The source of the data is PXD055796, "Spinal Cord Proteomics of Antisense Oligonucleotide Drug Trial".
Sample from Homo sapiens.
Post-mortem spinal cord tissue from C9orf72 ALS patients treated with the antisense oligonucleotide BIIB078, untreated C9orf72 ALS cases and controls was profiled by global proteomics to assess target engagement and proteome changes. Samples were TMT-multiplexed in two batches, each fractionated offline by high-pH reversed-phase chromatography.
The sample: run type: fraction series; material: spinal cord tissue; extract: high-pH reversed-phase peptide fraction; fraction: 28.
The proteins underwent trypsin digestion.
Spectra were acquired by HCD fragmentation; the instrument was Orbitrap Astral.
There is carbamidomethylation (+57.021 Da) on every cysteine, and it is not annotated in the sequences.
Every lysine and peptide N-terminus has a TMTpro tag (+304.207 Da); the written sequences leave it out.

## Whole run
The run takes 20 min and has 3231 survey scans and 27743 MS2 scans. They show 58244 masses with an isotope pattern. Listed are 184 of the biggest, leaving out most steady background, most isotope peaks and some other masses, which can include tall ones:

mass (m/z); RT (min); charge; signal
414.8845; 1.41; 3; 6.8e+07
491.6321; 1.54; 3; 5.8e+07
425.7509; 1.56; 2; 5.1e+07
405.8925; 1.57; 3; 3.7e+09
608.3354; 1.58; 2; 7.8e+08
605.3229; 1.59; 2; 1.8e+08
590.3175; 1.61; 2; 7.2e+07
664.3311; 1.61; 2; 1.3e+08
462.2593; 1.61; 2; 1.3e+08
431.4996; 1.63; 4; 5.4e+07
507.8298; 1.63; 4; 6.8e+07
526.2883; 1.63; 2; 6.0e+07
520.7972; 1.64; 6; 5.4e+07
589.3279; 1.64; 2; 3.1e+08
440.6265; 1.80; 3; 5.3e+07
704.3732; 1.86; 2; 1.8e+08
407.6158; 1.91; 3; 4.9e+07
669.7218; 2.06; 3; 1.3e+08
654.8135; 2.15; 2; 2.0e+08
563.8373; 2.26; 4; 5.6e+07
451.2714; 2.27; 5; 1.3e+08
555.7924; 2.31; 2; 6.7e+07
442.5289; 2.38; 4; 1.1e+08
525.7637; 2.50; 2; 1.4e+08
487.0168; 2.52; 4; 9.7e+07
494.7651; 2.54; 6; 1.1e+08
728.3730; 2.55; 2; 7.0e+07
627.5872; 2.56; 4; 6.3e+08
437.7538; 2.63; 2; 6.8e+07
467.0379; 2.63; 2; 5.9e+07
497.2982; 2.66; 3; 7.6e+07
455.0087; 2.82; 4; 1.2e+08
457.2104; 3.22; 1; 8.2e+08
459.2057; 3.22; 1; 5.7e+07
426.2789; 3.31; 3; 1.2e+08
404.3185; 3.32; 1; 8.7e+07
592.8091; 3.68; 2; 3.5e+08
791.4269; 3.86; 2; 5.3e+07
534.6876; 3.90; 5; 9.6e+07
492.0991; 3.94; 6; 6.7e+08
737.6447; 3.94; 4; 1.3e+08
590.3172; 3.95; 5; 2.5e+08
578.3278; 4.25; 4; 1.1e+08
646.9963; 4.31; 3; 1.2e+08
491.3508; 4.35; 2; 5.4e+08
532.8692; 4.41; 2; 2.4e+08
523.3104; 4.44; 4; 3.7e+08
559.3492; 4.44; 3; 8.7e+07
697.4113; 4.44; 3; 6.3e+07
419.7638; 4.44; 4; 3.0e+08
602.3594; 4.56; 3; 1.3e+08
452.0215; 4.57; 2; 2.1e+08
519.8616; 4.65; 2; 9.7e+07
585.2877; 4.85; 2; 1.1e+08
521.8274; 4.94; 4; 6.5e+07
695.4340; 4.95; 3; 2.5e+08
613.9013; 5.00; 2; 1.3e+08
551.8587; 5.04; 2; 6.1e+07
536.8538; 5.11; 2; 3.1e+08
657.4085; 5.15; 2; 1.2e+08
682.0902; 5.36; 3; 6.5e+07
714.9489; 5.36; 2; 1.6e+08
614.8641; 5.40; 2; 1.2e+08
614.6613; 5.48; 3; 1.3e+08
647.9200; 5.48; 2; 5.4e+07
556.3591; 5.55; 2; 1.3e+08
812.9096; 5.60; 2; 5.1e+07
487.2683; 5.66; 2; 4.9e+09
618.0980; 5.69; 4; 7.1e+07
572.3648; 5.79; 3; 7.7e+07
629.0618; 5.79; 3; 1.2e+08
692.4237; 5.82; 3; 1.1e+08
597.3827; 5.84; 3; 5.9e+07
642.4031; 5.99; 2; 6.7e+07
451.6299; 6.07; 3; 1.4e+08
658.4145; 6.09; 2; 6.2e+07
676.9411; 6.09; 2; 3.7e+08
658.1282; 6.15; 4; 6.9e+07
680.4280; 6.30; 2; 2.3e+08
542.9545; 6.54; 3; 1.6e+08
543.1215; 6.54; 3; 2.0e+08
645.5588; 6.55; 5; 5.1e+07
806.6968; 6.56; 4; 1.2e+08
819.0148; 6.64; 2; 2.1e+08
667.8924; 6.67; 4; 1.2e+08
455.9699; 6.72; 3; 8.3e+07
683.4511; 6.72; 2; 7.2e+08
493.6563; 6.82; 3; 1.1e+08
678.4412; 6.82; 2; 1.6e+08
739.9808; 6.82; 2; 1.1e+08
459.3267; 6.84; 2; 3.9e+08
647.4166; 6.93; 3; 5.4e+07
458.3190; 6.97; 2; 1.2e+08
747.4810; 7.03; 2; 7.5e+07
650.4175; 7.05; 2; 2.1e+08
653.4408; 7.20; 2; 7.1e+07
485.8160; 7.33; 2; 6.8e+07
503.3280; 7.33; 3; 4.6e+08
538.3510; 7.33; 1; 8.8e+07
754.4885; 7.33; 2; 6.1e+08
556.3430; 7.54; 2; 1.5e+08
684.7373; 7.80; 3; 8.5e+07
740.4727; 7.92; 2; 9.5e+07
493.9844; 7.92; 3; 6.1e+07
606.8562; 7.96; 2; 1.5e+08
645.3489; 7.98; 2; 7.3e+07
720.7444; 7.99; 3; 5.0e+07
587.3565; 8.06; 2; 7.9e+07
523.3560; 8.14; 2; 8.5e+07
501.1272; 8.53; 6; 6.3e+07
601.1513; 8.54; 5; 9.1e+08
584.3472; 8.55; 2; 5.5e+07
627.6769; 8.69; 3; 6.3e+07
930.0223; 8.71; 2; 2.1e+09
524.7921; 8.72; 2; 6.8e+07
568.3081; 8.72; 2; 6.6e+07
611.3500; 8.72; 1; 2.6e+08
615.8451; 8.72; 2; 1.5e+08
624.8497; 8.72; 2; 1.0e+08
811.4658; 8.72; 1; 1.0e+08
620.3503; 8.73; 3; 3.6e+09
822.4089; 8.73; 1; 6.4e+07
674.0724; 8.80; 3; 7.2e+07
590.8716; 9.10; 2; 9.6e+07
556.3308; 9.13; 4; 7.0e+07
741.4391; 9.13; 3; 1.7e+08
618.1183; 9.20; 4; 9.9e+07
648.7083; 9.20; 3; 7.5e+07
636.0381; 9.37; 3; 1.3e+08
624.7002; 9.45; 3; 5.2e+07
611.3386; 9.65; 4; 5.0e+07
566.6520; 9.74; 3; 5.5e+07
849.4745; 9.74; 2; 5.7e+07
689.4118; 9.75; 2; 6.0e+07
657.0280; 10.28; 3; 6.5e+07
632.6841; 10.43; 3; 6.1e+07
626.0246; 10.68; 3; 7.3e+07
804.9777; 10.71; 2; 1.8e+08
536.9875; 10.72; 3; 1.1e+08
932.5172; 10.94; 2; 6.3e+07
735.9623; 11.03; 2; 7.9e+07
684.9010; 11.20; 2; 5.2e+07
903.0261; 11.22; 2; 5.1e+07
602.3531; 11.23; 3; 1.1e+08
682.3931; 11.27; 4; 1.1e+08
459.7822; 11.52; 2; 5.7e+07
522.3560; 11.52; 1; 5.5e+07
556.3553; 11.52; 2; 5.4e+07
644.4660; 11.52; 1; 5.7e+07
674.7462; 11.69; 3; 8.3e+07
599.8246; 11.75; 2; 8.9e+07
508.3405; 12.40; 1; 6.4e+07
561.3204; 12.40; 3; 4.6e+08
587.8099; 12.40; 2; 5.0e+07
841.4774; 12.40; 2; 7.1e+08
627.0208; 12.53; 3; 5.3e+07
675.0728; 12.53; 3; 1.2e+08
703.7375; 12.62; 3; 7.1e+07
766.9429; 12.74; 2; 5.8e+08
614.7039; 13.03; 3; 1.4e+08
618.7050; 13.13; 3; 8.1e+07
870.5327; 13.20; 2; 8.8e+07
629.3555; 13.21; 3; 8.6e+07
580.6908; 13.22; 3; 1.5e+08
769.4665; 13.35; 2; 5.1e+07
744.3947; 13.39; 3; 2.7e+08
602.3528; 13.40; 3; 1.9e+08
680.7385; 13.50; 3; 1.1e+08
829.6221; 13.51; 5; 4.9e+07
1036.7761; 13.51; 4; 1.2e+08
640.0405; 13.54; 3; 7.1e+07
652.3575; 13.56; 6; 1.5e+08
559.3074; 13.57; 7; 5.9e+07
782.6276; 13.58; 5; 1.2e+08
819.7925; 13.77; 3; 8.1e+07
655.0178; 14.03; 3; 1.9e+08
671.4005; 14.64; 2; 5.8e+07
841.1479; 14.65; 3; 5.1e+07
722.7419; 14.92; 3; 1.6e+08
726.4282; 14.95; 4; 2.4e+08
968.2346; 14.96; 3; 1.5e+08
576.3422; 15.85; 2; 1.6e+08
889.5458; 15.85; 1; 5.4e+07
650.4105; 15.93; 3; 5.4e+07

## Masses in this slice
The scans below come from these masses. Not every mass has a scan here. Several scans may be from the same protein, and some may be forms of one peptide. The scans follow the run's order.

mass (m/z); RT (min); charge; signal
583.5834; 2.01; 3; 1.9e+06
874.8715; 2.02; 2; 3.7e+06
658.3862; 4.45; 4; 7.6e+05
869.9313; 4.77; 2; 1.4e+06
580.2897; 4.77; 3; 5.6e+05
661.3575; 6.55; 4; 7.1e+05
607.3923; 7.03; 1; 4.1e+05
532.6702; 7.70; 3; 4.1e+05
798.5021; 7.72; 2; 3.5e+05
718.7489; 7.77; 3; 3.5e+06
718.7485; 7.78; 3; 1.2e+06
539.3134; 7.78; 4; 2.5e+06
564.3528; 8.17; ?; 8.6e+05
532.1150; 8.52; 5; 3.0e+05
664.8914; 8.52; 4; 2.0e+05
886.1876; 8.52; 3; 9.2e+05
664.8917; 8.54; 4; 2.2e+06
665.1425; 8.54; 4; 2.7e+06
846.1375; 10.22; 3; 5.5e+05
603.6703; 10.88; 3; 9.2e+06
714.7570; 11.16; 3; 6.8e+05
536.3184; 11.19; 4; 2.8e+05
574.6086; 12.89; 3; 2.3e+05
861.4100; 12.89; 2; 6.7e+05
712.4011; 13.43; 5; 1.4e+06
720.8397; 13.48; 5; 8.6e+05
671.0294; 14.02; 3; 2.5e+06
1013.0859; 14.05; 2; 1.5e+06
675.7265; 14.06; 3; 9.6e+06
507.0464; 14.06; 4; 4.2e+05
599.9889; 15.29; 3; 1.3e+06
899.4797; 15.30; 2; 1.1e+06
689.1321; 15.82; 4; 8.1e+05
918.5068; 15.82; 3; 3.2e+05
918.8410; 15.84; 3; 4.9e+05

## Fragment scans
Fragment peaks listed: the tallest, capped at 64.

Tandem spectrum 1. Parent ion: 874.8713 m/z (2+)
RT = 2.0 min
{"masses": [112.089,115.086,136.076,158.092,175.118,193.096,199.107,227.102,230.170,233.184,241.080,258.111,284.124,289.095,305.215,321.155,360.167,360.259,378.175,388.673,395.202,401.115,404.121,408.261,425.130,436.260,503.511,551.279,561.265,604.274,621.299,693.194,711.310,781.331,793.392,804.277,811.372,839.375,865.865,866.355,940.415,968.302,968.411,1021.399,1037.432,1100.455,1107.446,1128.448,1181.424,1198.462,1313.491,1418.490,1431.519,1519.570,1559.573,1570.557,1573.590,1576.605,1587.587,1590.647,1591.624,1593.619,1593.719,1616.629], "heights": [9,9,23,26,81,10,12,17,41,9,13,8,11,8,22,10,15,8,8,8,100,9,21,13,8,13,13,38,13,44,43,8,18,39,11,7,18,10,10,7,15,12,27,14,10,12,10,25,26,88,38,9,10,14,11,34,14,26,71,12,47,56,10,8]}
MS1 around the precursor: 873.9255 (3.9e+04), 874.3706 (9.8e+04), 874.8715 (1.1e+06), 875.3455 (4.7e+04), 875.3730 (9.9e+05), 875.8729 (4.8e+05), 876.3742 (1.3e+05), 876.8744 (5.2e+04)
Ranking:
1) MDCQECPEGYR (very high, 99%)
Annotated peaks: 136.076 = imm Y, 158.092 = y1-NH3, 175.118 = y1, 199.107 = internal PE-CO, 227.102 = internal PE, 258.111 = internal QE, 284.124 = internal PEG, 289.095 = internal CQ, 305.215 = cleaved tag, 321.155 = y2-NH3, 378.175 = y3-NH3, 395.202 = y3, 404.121 = internal DCQ, 408.261 = a1, 436.260 = b1, 551.279 = b2, 604.274 = y5-NH3, 621.299 = y5, 711.310 = b3, 781.331 = y6, 811.372 = a4, 839.375 = b4, 865.865 = precursor-H2O++, 866.355 = precursor-NH3++, 940.415 = a5, 968.411 = b5, 1021.399 = y8-NH3, 1100.455 = a6, 1128.448 = b6, 1181.424 = y9-NH3, 1198.462 = y9, 1313.491 = y10

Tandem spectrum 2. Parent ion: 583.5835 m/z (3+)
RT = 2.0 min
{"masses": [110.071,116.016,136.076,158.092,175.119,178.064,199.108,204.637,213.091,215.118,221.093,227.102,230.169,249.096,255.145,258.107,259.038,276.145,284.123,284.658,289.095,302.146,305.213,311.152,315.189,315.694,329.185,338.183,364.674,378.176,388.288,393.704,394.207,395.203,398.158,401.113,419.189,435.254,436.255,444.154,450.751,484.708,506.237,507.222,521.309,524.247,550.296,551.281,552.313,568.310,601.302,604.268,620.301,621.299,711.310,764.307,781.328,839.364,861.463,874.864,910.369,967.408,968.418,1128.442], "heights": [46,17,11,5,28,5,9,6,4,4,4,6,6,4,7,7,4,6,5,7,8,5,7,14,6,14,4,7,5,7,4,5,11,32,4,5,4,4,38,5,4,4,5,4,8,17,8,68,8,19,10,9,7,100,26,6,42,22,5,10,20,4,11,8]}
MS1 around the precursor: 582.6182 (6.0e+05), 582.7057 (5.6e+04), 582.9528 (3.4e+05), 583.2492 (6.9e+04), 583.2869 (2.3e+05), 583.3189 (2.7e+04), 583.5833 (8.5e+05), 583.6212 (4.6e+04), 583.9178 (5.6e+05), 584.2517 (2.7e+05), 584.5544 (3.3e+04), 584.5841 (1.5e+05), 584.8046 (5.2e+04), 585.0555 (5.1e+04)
Same neutral mass as scan 1, at another charge and at about the same time. The peaks in common include that scan's b3, b4, b5, b6, y1, y3, y5 and y6.
Ranking:
1) MDCQECPEGYR (very high, 99%)
Annotated peaks: 136.076 = imm Y, 158.092 = y1-NH3, 175.119 = y1, 199.108 = internal PE-CO, 221.093 = internal GY, 227.102 = internal PE, 258.107 = internal QE, 284.123 = internal PEG, 289.095 = internal CQ, 302.146 = y5-H2O++, 305.213 = cleaved tag, 311.152 = y5++, 338.183 = y2, 378.176 = y3-NH3, 395.203 = y3, 436.255 = b1, 444.154 = internal CPEG, 506.237 = y4-H2O, 507.222 = y4-NH3, 524.247 = y4, 551.281 = b2, 604.268 = y5-NH3, 621.299 = y5, 711.310 = b3, 764.307 = y6-NH3, 781.328 = y6, 839.364 = b4, 910.369 = y7, 968.418 = b5, 1128.442 = b6

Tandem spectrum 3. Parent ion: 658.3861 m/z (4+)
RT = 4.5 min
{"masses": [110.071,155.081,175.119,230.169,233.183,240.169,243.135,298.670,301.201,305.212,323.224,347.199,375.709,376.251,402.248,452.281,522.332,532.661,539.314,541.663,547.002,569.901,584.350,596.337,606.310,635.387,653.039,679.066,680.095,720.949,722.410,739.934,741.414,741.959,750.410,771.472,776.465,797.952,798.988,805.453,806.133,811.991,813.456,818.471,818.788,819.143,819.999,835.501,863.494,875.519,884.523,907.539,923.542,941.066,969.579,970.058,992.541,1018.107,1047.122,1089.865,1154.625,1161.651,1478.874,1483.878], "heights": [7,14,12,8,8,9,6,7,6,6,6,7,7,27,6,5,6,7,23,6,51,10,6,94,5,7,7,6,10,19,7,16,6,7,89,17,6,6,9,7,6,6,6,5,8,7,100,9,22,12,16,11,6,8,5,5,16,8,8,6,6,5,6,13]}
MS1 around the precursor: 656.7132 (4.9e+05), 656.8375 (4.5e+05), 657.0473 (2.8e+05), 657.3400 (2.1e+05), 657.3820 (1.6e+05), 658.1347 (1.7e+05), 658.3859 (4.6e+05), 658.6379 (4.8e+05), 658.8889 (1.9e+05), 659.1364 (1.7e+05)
Ranking:
1) AYGPGIEPTGNMVKKR (very high, 99%)
Annotated peaks: 155.081 = internal GP, 175.119 = y1, 243.135 = internal IE, 305.212 = cleaved tag, 376.251 = b1, 539.314 = b2, 547.002 = y9+++, 569.901 = y4++, 596.337 = b3, 679.066 = y13+++, 720.949 = y7++, 722.410 = a5, 750.410 = b5, 771.472 = y8++, 819.999 = y9++, 835.501 = a6, 863.494 = b6, 875.519 = y10-H2O++, 884.523 = y10++, 941.066 = y11++, 969.579 = y12++, 992.541 = b7, 1018.107 = y13++

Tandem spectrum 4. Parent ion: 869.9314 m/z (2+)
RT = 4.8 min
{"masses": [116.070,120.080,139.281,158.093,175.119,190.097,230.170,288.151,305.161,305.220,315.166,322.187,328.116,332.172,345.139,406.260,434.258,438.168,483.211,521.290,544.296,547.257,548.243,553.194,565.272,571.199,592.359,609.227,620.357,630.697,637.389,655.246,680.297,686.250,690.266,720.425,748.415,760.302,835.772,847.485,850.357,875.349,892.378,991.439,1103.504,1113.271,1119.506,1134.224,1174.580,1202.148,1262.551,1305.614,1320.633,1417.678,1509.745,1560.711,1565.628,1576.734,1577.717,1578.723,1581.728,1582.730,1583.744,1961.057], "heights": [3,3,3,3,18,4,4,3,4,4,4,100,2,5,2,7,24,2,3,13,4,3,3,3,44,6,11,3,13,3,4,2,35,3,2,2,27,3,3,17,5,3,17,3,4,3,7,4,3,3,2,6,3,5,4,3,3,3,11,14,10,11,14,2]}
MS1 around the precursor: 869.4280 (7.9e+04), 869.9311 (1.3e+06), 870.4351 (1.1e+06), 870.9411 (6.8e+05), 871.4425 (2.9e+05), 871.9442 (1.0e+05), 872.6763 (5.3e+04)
Ranking:
1) ESVQVPDDQDFR (very high, 99%)
Annotated peaks: 120.080 = imm F, 158.093 = y1-NH3, 175.119 = y1, 305.161 = y2-NH3, 315.166 = internal SVQ, 322.187 = y2, 328.116 = internal PDD, 406.260 = a1, 434.258 = b1, 521.290 = b2, 547.257 = y4-H2O, 548.243 = y4-NH3, 565.272 = y4, 571.199 = internal PDDQD, 592.359 = a3, 620.357 = b3, 680.297 = y5, 720.425 = a4, 748.415 = b4, 847.485 = b5, 875.349 = y7-NH3, 892.378 = y7, 991.439 = y8, 1119.506 = y9, 1174.580 = b8, 1305.614 = y11, 1417.678 = b10

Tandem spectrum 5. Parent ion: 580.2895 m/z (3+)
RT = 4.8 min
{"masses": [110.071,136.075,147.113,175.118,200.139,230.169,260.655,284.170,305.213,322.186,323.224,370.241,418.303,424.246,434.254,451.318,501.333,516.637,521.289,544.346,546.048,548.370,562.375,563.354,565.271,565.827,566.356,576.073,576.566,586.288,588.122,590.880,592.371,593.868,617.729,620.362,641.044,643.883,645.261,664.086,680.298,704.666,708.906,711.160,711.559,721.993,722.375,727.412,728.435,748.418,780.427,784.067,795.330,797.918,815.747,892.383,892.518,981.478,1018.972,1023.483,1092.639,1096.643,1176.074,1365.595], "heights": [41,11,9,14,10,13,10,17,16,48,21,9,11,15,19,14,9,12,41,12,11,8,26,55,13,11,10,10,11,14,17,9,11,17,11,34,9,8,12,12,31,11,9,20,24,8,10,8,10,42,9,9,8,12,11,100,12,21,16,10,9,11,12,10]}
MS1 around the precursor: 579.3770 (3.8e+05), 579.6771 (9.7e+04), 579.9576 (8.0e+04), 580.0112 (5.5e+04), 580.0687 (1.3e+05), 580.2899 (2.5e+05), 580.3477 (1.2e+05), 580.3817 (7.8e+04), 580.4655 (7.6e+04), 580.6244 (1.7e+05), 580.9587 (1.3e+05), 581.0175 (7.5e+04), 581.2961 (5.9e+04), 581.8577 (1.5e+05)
Same neutral mass as scan 4, in a different charge state and at about the same time. Recurring here: that scan's b2, b3, b4, y1, y2, y4, y5 and y7.
Ranking:
1) ESVQVPDDQDFR (very high, 99%)
Annotated peaks: 175.118 = y1, 305.213 = cleaved tag, 322.186 = y2, 434.254 = b1, 521.289 = b2, 565.271 = y4, 592.371 = a3, 620.362 = b3, 680.298 = y5, 748.418 = b4, 795.330 = y6, 892.383 = y7

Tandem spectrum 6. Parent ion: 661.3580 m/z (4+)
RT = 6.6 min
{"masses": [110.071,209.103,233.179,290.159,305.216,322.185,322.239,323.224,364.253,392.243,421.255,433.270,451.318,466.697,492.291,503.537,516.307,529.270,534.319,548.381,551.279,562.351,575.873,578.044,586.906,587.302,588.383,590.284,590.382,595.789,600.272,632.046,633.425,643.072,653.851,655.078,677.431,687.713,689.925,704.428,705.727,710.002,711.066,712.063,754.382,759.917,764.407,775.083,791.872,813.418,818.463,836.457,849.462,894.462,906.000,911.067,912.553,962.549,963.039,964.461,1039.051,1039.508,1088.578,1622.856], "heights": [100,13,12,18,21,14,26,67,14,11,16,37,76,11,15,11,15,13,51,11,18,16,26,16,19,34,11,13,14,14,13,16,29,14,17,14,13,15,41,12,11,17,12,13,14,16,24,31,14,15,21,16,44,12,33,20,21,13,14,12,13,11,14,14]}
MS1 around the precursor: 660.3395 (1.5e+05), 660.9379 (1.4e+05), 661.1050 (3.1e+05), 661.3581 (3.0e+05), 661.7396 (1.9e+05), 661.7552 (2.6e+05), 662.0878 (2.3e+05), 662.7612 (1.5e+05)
Ranking: no peptide assigned

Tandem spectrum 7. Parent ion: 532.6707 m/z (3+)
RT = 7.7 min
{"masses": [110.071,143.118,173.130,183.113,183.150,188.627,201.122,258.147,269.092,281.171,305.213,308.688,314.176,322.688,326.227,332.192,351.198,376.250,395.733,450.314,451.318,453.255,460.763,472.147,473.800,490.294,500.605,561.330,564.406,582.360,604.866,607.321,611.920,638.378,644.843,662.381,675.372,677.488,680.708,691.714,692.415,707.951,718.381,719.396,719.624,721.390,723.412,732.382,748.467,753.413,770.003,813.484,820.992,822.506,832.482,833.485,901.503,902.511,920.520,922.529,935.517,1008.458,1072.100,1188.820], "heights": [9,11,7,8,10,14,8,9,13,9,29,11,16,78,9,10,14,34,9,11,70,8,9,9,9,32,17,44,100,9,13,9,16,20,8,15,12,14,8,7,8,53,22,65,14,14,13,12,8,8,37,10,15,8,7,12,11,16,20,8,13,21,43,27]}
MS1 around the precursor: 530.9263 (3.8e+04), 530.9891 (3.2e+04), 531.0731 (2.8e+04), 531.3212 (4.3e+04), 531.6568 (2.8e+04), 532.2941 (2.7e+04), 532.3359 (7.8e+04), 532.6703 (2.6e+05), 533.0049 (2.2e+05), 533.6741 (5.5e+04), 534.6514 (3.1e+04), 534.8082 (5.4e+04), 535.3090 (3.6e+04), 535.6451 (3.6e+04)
Ranking:
1) ANATGISLIK (very high, 99%)
Annotated peaks: 305.213 = cleaved tag, 376.250 = b1, 451.318 = y1, 490.294 = b2, 561.330 = b3, 564.406 = y2, 662.381 = b4, 677.488 = y3, 719.396 = b5, 832.482 = b6, 901.503 = b7-H2O

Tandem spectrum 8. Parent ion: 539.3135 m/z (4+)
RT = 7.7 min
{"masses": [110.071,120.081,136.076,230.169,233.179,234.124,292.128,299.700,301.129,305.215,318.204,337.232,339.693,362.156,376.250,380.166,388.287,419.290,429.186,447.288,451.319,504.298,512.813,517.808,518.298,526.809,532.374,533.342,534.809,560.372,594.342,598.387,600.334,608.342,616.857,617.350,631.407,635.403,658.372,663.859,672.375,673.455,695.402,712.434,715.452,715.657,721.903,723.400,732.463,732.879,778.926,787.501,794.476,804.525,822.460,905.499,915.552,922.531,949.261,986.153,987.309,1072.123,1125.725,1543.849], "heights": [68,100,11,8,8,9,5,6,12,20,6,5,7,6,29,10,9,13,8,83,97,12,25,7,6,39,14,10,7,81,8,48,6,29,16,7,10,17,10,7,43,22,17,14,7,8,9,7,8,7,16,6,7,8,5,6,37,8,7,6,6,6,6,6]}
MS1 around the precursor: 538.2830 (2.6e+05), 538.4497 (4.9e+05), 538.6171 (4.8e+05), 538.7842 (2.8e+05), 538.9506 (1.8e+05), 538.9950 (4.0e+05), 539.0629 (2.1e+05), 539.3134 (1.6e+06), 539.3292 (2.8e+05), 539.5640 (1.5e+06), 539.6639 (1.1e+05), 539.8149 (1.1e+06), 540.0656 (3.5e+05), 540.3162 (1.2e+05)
Ranking:
1) AALLNQHYQVNFK (very high, 99%)
Annotated peaks: 110.071 = imm H, 120.081 = imm F, 136.076 = imm Y, 292.128 = internal YQ, 299.700 = y2++, 301.129 = internal HY, 305.215 = cleaved tag, 376.250 = b1, 380.166 = internal NQH, 419.290 = a2, 429.186 = internal QHY, 447.288 = b2, 451.319 = y1, 517.808 = b7-H2O++, 518.298 = b7-NH3++, 526.809 = b7++, 532.374 = a3, 534.809 = precursor-H2O++++, 560.372 = b3, 598.387 = y2, 608.342 = b8++, 663.859 = b9-NH3++, 672.375 = b9++, 673.455 = b4, 695.402 = y3-NH3, 712.434 = y3, 721.903 = b10++, 732.879 = y9-NH3++, 778.926 = b11++, 787.501 = b5, 794.476 = y4-NH3, 915.552 = b6, 922.531 = y5-NH3

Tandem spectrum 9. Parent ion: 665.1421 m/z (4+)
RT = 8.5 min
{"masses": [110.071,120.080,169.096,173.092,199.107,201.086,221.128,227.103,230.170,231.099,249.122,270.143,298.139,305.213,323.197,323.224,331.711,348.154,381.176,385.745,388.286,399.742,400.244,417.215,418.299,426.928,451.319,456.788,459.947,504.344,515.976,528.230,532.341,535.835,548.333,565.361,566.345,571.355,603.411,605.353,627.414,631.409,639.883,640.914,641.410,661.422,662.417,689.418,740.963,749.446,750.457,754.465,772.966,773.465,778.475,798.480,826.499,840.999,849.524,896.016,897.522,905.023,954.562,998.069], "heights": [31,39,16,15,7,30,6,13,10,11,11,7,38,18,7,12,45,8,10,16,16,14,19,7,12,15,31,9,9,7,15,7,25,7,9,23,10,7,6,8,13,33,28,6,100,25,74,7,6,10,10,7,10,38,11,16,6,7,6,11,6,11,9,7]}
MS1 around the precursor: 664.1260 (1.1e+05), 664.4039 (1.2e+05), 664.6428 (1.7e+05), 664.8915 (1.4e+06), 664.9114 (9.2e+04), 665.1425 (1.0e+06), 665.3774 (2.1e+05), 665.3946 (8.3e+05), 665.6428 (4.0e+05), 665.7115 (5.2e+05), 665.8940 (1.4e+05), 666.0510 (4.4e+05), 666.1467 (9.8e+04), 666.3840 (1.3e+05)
Ranking:
1) LNVFAKPEATEVSPNK isolated at M+1 (very high, 99%)
Annotated peaks: 120.080 = imm F, 173.092 = internal AT, 199.107 = internal PE-CO, 201.086 = internal EA, 227.103 = internal PE, 231.099 = internal TE, 298.139 = internal PEA, 305.213 = cleaved tag, 323.197 = y3-NH3++, 331.711 = y3++, 418.299 = b1, 451.319 = y1, 504.344 = a2, 528.230 = internal PEATE, 532.341 = b2, 548.333 = y2-NH3, 565.361 = y2, 603.411 = a3, 631.409 = b3, 641.410 = b6++, 662.417 = y3, 749.446 = y4, 754.465 = b8++, 778.475 = b4, 896.016 = b11-H2O++, 905.023 = b11++, 954.562 = b12++, 998.069 = b13++

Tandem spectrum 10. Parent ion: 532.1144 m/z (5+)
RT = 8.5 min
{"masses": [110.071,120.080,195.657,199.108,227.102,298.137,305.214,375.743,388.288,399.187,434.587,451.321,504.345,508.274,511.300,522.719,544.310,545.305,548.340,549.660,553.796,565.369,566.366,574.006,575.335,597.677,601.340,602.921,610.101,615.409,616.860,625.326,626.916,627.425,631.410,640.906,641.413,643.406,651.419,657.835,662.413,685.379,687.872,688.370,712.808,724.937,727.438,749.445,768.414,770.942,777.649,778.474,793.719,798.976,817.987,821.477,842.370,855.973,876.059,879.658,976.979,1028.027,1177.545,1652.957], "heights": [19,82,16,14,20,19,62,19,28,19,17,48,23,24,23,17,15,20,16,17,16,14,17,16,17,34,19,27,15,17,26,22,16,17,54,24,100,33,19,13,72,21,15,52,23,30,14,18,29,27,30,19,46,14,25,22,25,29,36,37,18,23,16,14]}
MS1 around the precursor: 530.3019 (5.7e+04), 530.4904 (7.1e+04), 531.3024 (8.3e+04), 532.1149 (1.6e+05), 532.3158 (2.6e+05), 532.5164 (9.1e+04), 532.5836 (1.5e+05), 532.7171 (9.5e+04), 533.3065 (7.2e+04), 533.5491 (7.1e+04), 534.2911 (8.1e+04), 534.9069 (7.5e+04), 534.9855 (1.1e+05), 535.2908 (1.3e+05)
Ranking:
1) LNVFAKPEATEVSPNK (very high, 99%)
Annotated peaks: 120.080 = imm F, 298.137 = internal PEA, 305.214 = cleaved tag, 399.187 = internal PEAT, 451.321 = y1, 504.345 = a2, 548.340 = y2-NH3, 565.369 = y2, 575.335 = y8++, 631.410 = b3, 641.413 = b6++, 651.419 = internal FAK, 662.413 = y3, 688.370 = y10++, 749.445 = y4, 778.474 = b4

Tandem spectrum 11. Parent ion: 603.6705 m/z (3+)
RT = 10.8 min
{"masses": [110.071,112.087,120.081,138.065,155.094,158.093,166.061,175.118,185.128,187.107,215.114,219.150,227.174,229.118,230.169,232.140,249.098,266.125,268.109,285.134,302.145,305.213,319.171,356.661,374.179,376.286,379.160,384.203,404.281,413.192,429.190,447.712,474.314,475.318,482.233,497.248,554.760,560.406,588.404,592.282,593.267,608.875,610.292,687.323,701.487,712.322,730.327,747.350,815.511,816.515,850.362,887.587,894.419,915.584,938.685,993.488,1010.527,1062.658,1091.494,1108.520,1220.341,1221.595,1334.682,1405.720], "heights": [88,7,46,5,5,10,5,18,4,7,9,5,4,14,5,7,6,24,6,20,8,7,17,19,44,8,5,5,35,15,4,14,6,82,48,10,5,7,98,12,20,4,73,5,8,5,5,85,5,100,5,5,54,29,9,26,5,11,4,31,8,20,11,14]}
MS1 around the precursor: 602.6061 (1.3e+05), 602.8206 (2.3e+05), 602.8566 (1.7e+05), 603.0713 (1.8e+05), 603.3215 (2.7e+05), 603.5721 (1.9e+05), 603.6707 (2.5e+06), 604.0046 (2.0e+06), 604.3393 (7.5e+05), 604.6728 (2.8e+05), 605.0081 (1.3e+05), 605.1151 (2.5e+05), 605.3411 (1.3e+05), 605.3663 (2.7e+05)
Ranking:
1) VALIDVFHQYSGR (very high, 99%)
Annotated peaks: 110.071 = imm H, 112.087 = imm R-NH3, 120.081 = imm F, 158.093 = y1-NH3, 175.118 = y1, 185.128 = internal AL, 215.114 = y2-NH3, 227.174 = internal LI, 229.118 = internal ID, 232.140 = y2, 266.125 = internal HQ, 285.134 = internal FH, 302.145 = y3-NH3, 305.213 = cleaved tag, 319.171 = y3, 374.179 = y6++, 376.286 = a1, 379.160 = internal QYS, 384.203 = internal VFH, 404.281 = b1, 413.192 = internal FHQ, 429.190 = internal HQY, 447.712 = y7++, 475.318 = b2, 482.233 = y4, 497.248 = y8++, 554.760 = y9++, 560.406 = a3, 588.404 = b3, 592.282 = y5-H2O, 593.267 = y5-NH3, 610.292 = y5, 701.487 = b4, 730.327 = y6-NH3, 747.350 = y6, 816.515 = b5, 887.587 = a6, 894.419 = y7, 915.584 = b6, 993.488 = y8, 1062.658 = b7, 1091.494 = y9-NH3, 1108.520 = y9, 1221.595 = y10, 1334.682 = y11, 1405.720 = y12

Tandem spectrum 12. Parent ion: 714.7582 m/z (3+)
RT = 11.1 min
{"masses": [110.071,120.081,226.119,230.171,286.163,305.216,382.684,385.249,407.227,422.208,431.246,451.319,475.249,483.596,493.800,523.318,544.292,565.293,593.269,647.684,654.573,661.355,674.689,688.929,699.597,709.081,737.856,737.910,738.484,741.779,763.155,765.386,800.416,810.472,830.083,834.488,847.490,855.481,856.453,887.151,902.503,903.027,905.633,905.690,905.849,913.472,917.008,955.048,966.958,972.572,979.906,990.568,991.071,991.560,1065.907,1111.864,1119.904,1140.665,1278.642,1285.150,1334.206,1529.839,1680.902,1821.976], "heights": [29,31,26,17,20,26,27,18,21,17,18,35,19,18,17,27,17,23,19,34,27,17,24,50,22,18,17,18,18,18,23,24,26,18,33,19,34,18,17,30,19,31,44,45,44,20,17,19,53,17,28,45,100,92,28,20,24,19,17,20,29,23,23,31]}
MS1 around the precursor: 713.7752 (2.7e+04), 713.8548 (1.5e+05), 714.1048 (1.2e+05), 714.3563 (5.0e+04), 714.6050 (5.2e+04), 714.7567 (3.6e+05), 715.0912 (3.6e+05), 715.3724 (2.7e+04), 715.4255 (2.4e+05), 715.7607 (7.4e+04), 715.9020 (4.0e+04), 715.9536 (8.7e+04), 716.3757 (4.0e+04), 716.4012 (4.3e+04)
Ranking:
1) FAQDFLIRPIGEK (high, 90%)
Annotated peaks: 120.081 = imm F, 305.216 = cleaved tag, 451.319 = y1, 493.800 = y6-NH3++, 523.318 = b2, 688.929 = y9++, 709.081 = precursor-NH3+++, 810.472 = y11++, 913.472 = b5

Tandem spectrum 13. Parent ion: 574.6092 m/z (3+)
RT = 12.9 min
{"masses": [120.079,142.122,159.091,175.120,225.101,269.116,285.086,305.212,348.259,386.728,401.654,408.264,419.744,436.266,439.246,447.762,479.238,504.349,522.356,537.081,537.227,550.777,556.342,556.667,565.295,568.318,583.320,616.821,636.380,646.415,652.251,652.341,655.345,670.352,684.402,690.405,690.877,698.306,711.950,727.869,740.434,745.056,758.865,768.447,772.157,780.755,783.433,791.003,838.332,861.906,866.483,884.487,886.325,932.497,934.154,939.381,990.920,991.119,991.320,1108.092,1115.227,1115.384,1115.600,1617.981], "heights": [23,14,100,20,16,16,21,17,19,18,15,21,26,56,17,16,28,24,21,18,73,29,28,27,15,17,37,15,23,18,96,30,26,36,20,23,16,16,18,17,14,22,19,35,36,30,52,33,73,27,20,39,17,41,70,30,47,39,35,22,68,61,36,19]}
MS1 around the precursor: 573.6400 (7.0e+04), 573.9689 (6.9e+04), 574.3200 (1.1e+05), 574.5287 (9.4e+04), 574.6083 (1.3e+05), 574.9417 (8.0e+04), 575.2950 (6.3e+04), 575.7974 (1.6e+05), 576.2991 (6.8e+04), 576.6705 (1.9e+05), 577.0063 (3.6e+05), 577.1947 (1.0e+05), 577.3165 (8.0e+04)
Ranking:
1) MFSLTWDMACR (very high, 99%)
Annotated peaks: 120.079 = imm F, 159.091 = imm W, 175.120 = y1, 269.116 = y4++, 305.212 = cleaved tag, 408.264 = a1, 537.227 = y4, 583.320 = b2, 652.251 = y5, 652.341 = b3-H2O, 670.352 = b3, 783.433 = b4, 838.332 = y6, 866.483 = b5-H2O, 884.487 = b5, 939.381 = y7

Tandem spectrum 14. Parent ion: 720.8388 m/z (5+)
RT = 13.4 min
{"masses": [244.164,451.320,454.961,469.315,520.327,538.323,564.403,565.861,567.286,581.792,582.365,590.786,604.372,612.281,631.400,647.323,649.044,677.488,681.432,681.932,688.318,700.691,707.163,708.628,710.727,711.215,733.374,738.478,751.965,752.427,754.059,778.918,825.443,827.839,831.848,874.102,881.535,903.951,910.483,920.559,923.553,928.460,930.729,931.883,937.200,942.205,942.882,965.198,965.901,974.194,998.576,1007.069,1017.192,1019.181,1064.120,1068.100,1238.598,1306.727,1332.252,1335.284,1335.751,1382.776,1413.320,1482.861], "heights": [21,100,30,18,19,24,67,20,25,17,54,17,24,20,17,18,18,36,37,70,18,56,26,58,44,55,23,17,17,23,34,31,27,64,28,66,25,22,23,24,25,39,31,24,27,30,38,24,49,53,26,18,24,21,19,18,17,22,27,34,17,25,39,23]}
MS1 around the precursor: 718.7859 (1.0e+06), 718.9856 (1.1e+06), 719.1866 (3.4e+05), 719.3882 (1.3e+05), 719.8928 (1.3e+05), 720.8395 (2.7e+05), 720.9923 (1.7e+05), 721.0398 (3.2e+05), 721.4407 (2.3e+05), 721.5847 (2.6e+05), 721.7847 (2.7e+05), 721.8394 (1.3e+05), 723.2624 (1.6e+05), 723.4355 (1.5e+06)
Ranking:
1) LSKPEVVIIHDAVRPFVEEGVLLK (high, 90%)
Annotated peaks: 451.320 = y1, 469.315 = b3++, 538.323 = internal PEVVI, 564.403 = y2, 582.365 = b5++, 677.488 = y3, 681.432 = b7++, 920.559 = b11++, 942.205 = b20+++, 998.576 = y15-NH3++, 1007.069 = y15++, 1332.252 = y21++

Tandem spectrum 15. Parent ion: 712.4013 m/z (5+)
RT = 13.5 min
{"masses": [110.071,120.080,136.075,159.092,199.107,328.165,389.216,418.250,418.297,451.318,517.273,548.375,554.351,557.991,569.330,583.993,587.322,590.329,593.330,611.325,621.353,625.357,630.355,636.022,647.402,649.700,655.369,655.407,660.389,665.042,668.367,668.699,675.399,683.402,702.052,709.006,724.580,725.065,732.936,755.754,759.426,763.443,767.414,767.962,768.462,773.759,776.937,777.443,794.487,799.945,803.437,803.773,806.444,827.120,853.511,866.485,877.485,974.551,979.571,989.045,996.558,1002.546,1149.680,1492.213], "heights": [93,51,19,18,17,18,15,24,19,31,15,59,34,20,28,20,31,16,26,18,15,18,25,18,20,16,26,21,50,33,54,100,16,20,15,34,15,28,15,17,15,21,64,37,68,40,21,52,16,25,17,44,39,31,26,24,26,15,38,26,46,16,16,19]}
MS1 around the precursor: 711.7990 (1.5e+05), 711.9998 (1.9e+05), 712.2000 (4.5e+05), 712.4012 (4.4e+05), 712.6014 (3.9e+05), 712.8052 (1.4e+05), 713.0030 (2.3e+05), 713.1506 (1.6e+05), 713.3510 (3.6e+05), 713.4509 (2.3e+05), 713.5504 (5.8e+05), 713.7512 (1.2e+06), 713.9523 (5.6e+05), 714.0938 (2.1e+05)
Ranking:
1) ELQKPDSFHSLTPTFAAVLVHIDNLR isolated at M+1 (very high, 98%)
Annotated peaks: 110.071 = imm H, 120.080 = imm F, 389.216 = internal FAAV, 517.273 = y4, 554.351 = b4++, 587.322 = internal PTFAAV, 593.330 = b10+++, 630.355 = y5, 647.402 = a3, 660.389 = b6++, 668.699 = y18+++, 675.399 = b3, 767.414 = y6, 777.443 = b8++, 803.437 = b16+++, 803.773 = b16+++ iso1, 827.120 = b17+++, 866.485 = y7, 979.571 = y8, 996.558 = b12++, 1002.546 = y18++, 1149.680 = y10

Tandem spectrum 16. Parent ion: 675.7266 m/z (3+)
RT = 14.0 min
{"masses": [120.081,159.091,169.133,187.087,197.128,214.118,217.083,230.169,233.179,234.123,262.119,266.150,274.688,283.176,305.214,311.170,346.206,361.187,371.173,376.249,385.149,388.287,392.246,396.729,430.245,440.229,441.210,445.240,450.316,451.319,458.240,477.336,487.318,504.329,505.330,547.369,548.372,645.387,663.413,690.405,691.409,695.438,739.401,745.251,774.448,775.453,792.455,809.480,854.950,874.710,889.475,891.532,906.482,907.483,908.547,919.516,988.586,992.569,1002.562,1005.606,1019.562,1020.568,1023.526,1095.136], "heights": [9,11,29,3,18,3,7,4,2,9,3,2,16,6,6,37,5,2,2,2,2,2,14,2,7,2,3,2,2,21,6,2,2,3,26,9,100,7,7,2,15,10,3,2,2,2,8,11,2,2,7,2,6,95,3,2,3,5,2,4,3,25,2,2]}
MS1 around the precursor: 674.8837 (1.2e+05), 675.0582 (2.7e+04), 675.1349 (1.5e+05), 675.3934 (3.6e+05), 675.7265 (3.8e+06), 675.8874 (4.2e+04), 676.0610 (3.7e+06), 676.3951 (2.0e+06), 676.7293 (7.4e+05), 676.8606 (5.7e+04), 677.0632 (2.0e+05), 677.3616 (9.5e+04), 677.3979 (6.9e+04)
Ranking:
1) SLWTDIPVNFPK (very high, 99%)
Annotated peaks: 120.081 = imm F, 159.091 = imm W, 169.133 = internal PV-CO, 197.128 = internal PV, 214.118 = internal VN, 217.083 = internal TD, 234.123 = internal NF-CO, 262.119 = internal NF, 274.688 = y2++, 305.214 = cleaved tag, 311.170 = internal PVN, 361.187 = internal VNF, 392.246 = b1, 396.729 = y4-NH3++, 451.319 = y1, 458.240 = internal PVNF, 477.336 = a2, 487.318 = b2-H2O, 505.330 = b2, 548.372 = y2, 663.413 = a3, 691.409 = b3, 695.438 = y3, 774.448 = b4-H2O, 792.455 = b4, 809.480 = y4, 889.475 = b5-H2O, 891.532 = y5-NH3, 907.483 = b5, 908.547 = y5, 988.586 = y6-NH3, 992.569 = a6, 1002.562 = b6-H2O, 1005.606 = y6, 1020.568 = b6

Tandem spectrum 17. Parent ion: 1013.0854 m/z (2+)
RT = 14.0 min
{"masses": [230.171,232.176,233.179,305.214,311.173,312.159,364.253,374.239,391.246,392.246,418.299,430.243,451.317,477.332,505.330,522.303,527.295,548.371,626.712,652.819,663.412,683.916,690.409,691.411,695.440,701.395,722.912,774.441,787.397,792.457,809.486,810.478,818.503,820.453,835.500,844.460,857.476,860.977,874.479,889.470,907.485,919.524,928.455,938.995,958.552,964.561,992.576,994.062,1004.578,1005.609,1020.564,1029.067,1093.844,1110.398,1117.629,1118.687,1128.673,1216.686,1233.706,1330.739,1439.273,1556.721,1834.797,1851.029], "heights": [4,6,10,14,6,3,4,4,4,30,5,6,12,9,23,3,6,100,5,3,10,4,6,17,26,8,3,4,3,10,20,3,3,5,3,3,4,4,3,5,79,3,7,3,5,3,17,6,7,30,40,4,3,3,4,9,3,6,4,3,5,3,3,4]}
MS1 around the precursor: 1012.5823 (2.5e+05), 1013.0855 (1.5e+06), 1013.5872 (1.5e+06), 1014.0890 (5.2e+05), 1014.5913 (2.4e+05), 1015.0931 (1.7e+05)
Same neutral mass as scan 16, at another charge and at about the same time. Shared peaks include that scan's b4, b5, b6, y1, y2, y3, y4 and y6.
Ranking:
1) SLWTDIPVNFPK (very high, 99%)
Annotated peaks: 305.214 = cleaved tag, 311.173 = internal PVN, 364.253 = a1, 392.246 = b1, 451.317 = y1, 477.332 = a2, 505.330 = b2, 548.371 = y2, 663.412 = a3, 691.411 = b3, 695.440 = y3, 774.441 = b4-H2O, 792.457 = b4, 809.486 = y4, 889.470 = b5-H2O, 907.485 = b5, 992.576 = a6, 1004.578 = precursor-NH3++, 1005.609 = y6, 1020.564 = b6, 1117.629 = b7, 1118.687 = y7, 1216.686 = b8, 1233.706 = y8, 1330.739 = b9

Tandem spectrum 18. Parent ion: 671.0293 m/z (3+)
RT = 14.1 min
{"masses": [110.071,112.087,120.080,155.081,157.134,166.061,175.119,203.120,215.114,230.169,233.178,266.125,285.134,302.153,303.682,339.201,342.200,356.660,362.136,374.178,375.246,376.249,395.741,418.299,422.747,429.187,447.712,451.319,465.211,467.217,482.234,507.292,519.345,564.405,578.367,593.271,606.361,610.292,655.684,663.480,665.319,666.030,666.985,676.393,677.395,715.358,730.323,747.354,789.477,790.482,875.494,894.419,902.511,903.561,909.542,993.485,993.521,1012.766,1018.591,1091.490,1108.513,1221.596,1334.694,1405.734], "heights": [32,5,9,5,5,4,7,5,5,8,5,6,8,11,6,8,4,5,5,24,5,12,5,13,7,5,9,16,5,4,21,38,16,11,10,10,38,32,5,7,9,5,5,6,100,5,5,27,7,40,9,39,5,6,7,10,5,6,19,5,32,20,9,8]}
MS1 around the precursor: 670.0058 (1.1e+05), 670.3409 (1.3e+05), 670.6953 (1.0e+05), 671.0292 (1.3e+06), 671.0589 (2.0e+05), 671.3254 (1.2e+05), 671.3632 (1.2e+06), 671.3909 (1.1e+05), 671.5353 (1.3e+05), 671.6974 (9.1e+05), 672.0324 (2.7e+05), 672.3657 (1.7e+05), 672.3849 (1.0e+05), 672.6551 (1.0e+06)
Compared with scan 11, this peptide measures about 202.08 Da heavier. The peaks in common include scan 11's y6++, y7, y7++, y8, y9, y10, y11 and y12. Moved by the same mass: scan 11's b1 to 606.361 (b3 here), b2 to 677.395 (b4 here), b3 to 790.482 (b5 here), b4 to 903.561 (b6 here), b5 to 1018.591 (b7 here).
Ranking:
1) AMVALIDVFHQYSGR (very high, 99%)
Annotated peaks: 110.071 = imm H, 112.087 = imm R-NH3, 120.080 = imm F, 175.119 = y1, 215.114 = y2-NH3, 266.125 = internal HQ, 285.134 = internal FH, 302.153 = internal MVA, 342.200 = internal LID, 374.178 = y6++, 376.249 = b1, 429.187 = internal HQY, 447.712 = y7++, 465.211 = y4-NH3, 482.234 = y4, 507.292 = b2, 578.367 = a3, 593.271 = y5-NH3, 606.361 = b3, 610.292 = y5, 677.395 = b4, 730.323 = y6-NH3, 747.354 = y6, 790.482 = b5, 894.419 = y7, 903.561 = b6, 993.485 = y8, 1018.591 = b7, 1091.490 = y9-NH3, 1108.513 = y9, 1221.596 = y10, 1334.694 = y11, 1405.734 = y12

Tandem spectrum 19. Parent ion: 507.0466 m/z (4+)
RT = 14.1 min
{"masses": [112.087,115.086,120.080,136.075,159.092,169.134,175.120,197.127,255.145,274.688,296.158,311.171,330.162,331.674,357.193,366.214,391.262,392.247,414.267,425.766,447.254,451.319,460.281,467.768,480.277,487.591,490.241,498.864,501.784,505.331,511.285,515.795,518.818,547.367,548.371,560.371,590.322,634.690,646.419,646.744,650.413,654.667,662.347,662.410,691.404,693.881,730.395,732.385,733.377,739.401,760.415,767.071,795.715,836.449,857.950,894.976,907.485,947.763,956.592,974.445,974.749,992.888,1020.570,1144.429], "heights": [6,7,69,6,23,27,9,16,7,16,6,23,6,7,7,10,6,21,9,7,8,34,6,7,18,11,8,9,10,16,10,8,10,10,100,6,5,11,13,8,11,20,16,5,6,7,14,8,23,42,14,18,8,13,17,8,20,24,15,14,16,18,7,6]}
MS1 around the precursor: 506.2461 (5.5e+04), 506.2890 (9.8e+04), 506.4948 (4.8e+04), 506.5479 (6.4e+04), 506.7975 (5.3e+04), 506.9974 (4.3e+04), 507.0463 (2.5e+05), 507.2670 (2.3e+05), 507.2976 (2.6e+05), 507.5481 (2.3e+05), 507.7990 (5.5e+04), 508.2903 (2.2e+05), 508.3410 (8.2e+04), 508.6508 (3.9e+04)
Same neutral mass as scan 16, at another charge and at about the same time. The peaks in common include that scan's b1, b2, b3, b5, b6, y1, y2 and y2++.
Ranking:
1) SLWTDIPVNFPK (very high, 99%)
Annotated peaks: 120.080 = imm F, 159.092 = imm W, 274.688 = y2++, 311.171 = internal PVN, 392.247 = b1, 451.319 = y1, 505.331 = b2, 548.371 = y2, 691.404 = b3, 907.485 = b5, 1020.570 = b6

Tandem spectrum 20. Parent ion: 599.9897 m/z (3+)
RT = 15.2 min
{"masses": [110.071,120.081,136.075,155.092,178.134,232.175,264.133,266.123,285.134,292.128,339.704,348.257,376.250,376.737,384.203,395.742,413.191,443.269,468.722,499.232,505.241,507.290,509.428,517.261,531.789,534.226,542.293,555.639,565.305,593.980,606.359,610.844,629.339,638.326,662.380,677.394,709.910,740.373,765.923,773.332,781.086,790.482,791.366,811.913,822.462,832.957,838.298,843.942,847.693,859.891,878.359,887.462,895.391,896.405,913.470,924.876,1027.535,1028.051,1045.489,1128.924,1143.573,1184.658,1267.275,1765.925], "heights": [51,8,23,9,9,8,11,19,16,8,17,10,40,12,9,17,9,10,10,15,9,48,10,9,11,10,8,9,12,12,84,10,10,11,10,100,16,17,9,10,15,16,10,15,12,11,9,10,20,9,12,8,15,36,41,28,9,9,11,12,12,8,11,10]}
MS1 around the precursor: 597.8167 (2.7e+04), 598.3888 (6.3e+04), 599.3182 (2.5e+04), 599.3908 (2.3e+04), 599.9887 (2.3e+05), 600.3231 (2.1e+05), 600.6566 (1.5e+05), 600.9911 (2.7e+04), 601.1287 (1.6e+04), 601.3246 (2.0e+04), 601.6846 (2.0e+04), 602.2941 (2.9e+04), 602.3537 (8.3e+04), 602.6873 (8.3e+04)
Against scan 18, the neutral mass is about 213.12 Da lighter. Shared peaks include that scan's b1, b2, b3, b4 and b5. Moved by the same mass: that scan's y6 to 534.226 (y4 here), y9 to 895.391 (y7 here).
Ranking:
1) AMVALIDVFHQYS (very high, 99%)
Annotated peaks: 110.071 = imm H, 120.081 = imm F, 136.075 = imm Y, 348.257 = a1, 376.250 = b1, 384.203 = internal VFH, 413.191 = internal FHQ, 507.290 = b2, 534.226 = y4, 593.980 = precursor-H2O+++, 606.359 = b3, 677.394 = b4, 790.482 = b5, 878.359 = y7-NH3, 895.391 = y7

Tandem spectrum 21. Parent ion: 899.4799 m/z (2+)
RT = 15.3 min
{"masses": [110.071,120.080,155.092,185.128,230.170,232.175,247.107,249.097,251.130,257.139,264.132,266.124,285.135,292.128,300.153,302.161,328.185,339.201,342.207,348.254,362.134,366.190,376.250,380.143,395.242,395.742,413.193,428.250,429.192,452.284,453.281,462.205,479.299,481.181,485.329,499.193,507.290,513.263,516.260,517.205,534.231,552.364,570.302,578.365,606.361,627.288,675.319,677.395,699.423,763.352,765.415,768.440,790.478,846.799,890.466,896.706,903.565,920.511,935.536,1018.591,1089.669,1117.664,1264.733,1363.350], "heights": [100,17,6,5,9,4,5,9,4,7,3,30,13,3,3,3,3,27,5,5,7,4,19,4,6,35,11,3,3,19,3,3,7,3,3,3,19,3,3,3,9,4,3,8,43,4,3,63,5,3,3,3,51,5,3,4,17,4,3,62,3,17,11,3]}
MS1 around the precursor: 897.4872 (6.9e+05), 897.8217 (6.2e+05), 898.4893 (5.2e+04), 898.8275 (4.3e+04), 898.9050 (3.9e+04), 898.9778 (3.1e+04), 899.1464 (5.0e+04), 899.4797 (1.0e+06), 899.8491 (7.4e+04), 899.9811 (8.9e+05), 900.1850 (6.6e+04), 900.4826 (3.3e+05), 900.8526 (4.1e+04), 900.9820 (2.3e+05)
The same neutral mass as scan 20, in a different charge state and at about the same time. Recurring here: scan 20's b1, b2, b3, b4, b5 and y4.
Ranking:
1) AMVALIDVFHQYS (very high, 99%)
Annotated peaks: 110.071 = imm H, 120.080 = imm F, 185.128 = internal AL, 257.139 = internal FH-CO, 264.132 = internal QY-CO, 266.124 = internal HQ, 285.135 = internal FH, 292.128 = internal QY, 328.185 = internal IDV, 348.254 = a1, 376.250 = b1, 380.143 = y3-NH3, 413.193 = internal FHQ, 479.299 = a2, 507.290 = b2, 517.205 = y4-NH3, 534.231 = y4, 578.365 = a3, 606.361 = b3, 677.395 = b4, 765.415 = b11++, 790.478 = b5, 890.466 = precursor-H2O++, 903.565 = b6, 1018.591 = b7, 1089.669 = a8, 1117.664 = b8, 1264.733 = b9

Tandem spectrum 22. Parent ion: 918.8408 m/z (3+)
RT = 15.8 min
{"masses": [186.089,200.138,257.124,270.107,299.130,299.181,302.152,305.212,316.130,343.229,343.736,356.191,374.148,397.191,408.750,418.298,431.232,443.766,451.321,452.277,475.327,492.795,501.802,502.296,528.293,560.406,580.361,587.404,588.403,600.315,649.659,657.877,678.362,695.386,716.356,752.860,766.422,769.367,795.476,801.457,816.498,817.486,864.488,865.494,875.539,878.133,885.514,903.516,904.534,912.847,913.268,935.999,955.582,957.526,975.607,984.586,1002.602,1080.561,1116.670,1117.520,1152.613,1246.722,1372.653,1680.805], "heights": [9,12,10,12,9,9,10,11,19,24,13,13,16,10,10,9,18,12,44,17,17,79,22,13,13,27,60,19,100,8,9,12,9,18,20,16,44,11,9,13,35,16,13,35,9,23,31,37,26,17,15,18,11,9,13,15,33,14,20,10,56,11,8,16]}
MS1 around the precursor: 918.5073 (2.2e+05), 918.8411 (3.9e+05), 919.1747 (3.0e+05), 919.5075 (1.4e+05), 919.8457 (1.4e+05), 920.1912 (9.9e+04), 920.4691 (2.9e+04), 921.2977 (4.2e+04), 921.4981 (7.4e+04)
Ranking:
1) LGIPMSVLMGANIASEVADEK isolated at M+1 (very high, 99%)
Annotated peaks: 186.089 = internal AN, 302.152 = internal LMG, 305.212 = cleaved tag, 316.130 = internal PMS, 356.191 = internal GANI, 374.148 = internal MGAN, 418.298 = b1, 431.232 = internal MSVL, 451.321 = y1, 475.327 = b2, 560.406 = a3, 580.361 = y2, 588.403 = b3, 678.362 = y3-NH3, 695.386 = y3, 766.422 = y4, 816.498 = b5, 865.494 = y5, 875.539 = a6, 885.514 = b6-H2O, 903.516 = b6, 984.586 = b7-H2O, 1002.602 = b7, 1152.613 = y8, 1246.722 = b9

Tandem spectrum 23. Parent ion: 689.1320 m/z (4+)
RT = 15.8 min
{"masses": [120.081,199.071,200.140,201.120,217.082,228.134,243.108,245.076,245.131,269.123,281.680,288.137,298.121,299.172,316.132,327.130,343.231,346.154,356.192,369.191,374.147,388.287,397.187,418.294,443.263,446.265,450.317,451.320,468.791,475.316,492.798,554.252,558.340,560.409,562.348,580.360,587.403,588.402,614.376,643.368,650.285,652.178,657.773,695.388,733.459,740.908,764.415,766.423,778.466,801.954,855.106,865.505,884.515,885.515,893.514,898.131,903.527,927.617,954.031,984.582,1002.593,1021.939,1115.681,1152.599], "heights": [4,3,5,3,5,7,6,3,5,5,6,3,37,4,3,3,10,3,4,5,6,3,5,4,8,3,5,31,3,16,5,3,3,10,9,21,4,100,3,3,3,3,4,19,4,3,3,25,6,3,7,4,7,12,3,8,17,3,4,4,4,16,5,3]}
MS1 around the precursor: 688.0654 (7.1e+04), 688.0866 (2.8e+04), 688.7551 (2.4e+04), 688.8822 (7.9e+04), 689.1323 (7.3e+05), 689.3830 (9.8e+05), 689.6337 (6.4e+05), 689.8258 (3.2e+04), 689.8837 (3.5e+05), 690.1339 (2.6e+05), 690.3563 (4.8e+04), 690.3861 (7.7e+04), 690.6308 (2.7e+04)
Ranking:
1) LGIPMSVLMGANIASEVADEK (very high, 99%)
Annotated peaks: 199.071 = internal SE-H2O, 200.140 = internal NI-CO, 217.082 = internal SE, 228.134 = internal NI, 243.108 = internal GAN, 245.076 = internal DE, 245.131 = internal LM, 281.680 = y2-H2O++, 298.121 = internal PMS-H2O, 299.172 = internal ANI, 316.132 = internal PMS, 356.192 = internal GANI, 374.147 = internal MGAN, 418.294 = b1, 451.320 = y1, 475.316 = b2, 560.409 = a3, 562.348 = y2-H2O, 580.360 = y2, 588.402 = b3, 695.388 = y3, 766.423 = y4, 865.505 = y5, 885.515 = b6-H2O, 903.527 = b6, 984.582 = b7-H2O, 1002.593 = b7, 1115.681 = b8, 1152.599 = y8

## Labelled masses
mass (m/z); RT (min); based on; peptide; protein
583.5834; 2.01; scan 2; MDCQECPEGYR; FLNA
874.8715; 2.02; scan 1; MDCQECPEGYR; FLNA
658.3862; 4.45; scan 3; AYGPGIEPTGNMVKKR; FLNA
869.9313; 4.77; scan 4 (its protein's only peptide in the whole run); ESVQVPDDQDFR; STARD10 (rests on one peptide)
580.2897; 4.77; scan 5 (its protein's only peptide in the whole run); ESVQVPDDQDFR; STARD10 (rests on one peptide)
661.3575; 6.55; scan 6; no label; -
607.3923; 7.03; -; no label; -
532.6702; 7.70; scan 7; ANATGISLIK; GPD1
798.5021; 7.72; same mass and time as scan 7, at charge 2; ANATGISLIK; GPD1
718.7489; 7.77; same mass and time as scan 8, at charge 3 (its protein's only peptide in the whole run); AALLNQHYQVNFK; EPRS1 (rests on one peptide)
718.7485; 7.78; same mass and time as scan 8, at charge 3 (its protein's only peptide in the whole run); AALLNQHYQVNFK; EPRS1 (rests on one peptide)
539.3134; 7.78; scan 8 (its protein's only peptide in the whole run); AALLNQHYQVNFK; EPRS1 (rests on one peptide)
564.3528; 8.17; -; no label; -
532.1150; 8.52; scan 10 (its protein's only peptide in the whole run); LNVFAKPEATEVSPNK; BCAM (rests on one peptide)
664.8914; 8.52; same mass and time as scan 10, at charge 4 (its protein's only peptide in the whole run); LNVFAKPEATEVSPNK; BCAM (rests on one peptide)
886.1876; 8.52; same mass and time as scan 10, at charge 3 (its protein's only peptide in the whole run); LNVFAKPEATEVSPNK; BCAM (rests on one peptide)
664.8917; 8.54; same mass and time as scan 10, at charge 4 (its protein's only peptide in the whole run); LNVFAKPEATEVSPNK; BCAM (rests on one peptide)
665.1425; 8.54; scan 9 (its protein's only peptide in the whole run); LNVFAKPEATEVSPNK isolated at M+1; BCAM (rests on one peptide)
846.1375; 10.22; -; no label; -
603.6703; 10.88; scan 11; VALIDVFHQYSGR; S100B
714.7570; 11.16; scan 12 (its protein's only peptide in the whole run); FAQDFLIRPIGEK; AS3MT (rests on one peptide)
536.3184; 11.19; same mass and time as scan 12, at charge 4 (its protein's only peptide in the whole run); FAQDFLIRPIGEK; AS3MT (rests on one peptide)
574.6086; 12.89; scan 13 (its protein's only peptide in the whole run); MFSLTWDMACR; TUFM (rests on one peptide)
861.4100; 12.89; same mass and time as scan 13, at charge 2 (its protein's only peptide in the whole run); MFSLTWDMACR; TUFM (rests on one peptide)
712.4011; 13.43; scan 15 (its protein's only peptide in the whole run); ELQKPDSFHSLTPTFAAVLVHIDNLR isolated at M+1; H6PD (rests on one peptide)
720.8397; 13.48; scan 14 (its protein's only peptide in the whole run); LSKPEVVIIHDAVRPFVEEGVLLK; CRPPA (rests on one peptide)
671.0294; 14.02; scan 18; AMVALIDVFHQYSGR; S100B
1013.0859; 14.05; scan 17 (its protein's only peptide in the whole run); SLWTDIPVNFPK; GALC (rests on one peptide)
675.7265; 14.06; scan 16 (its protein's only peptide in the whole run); SLWTDIPVNFPK; GALC (rests on one peptide)
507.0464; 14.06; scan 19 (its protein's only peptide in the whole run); SLWTDIPVNFPK; GALC (rests on one peptide)
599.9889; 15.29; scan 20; AMVALIDVFHQYS; S100B
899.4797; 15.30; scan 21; AMVALIDVFHQYS; S100B
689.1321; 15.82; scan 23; LGIPMSVLMGANIASEVADEK; GPD1
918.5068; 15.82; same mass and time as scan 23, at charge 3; LGIPMSVLMGANIASEVADEK; GPD1
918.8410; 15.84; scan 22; LGIPMSVLMGANIASEVADEK isolated at M+1; GPD1

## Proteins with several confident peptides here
- Scans 1, 2 and 3: 2 peptides of Filamin-A (FLNA, P21333). These scans cover residues 286-301 and 2474-2484 of its 2647 residues.
- Scans 7, 22 and 23: 2 peptides of Glycerol-3-phosphate dehydrogenase [NAD(+)], cytoplasmic (GPD1, P21695). These scans cover residues 111-120 and 140-160 of its 349 residues.
- Scans 11, 18, 20 and 21: 3 peptides of Protein S100-B (S100B, P04271). These scans cover residues 7-21 of its 92 residues.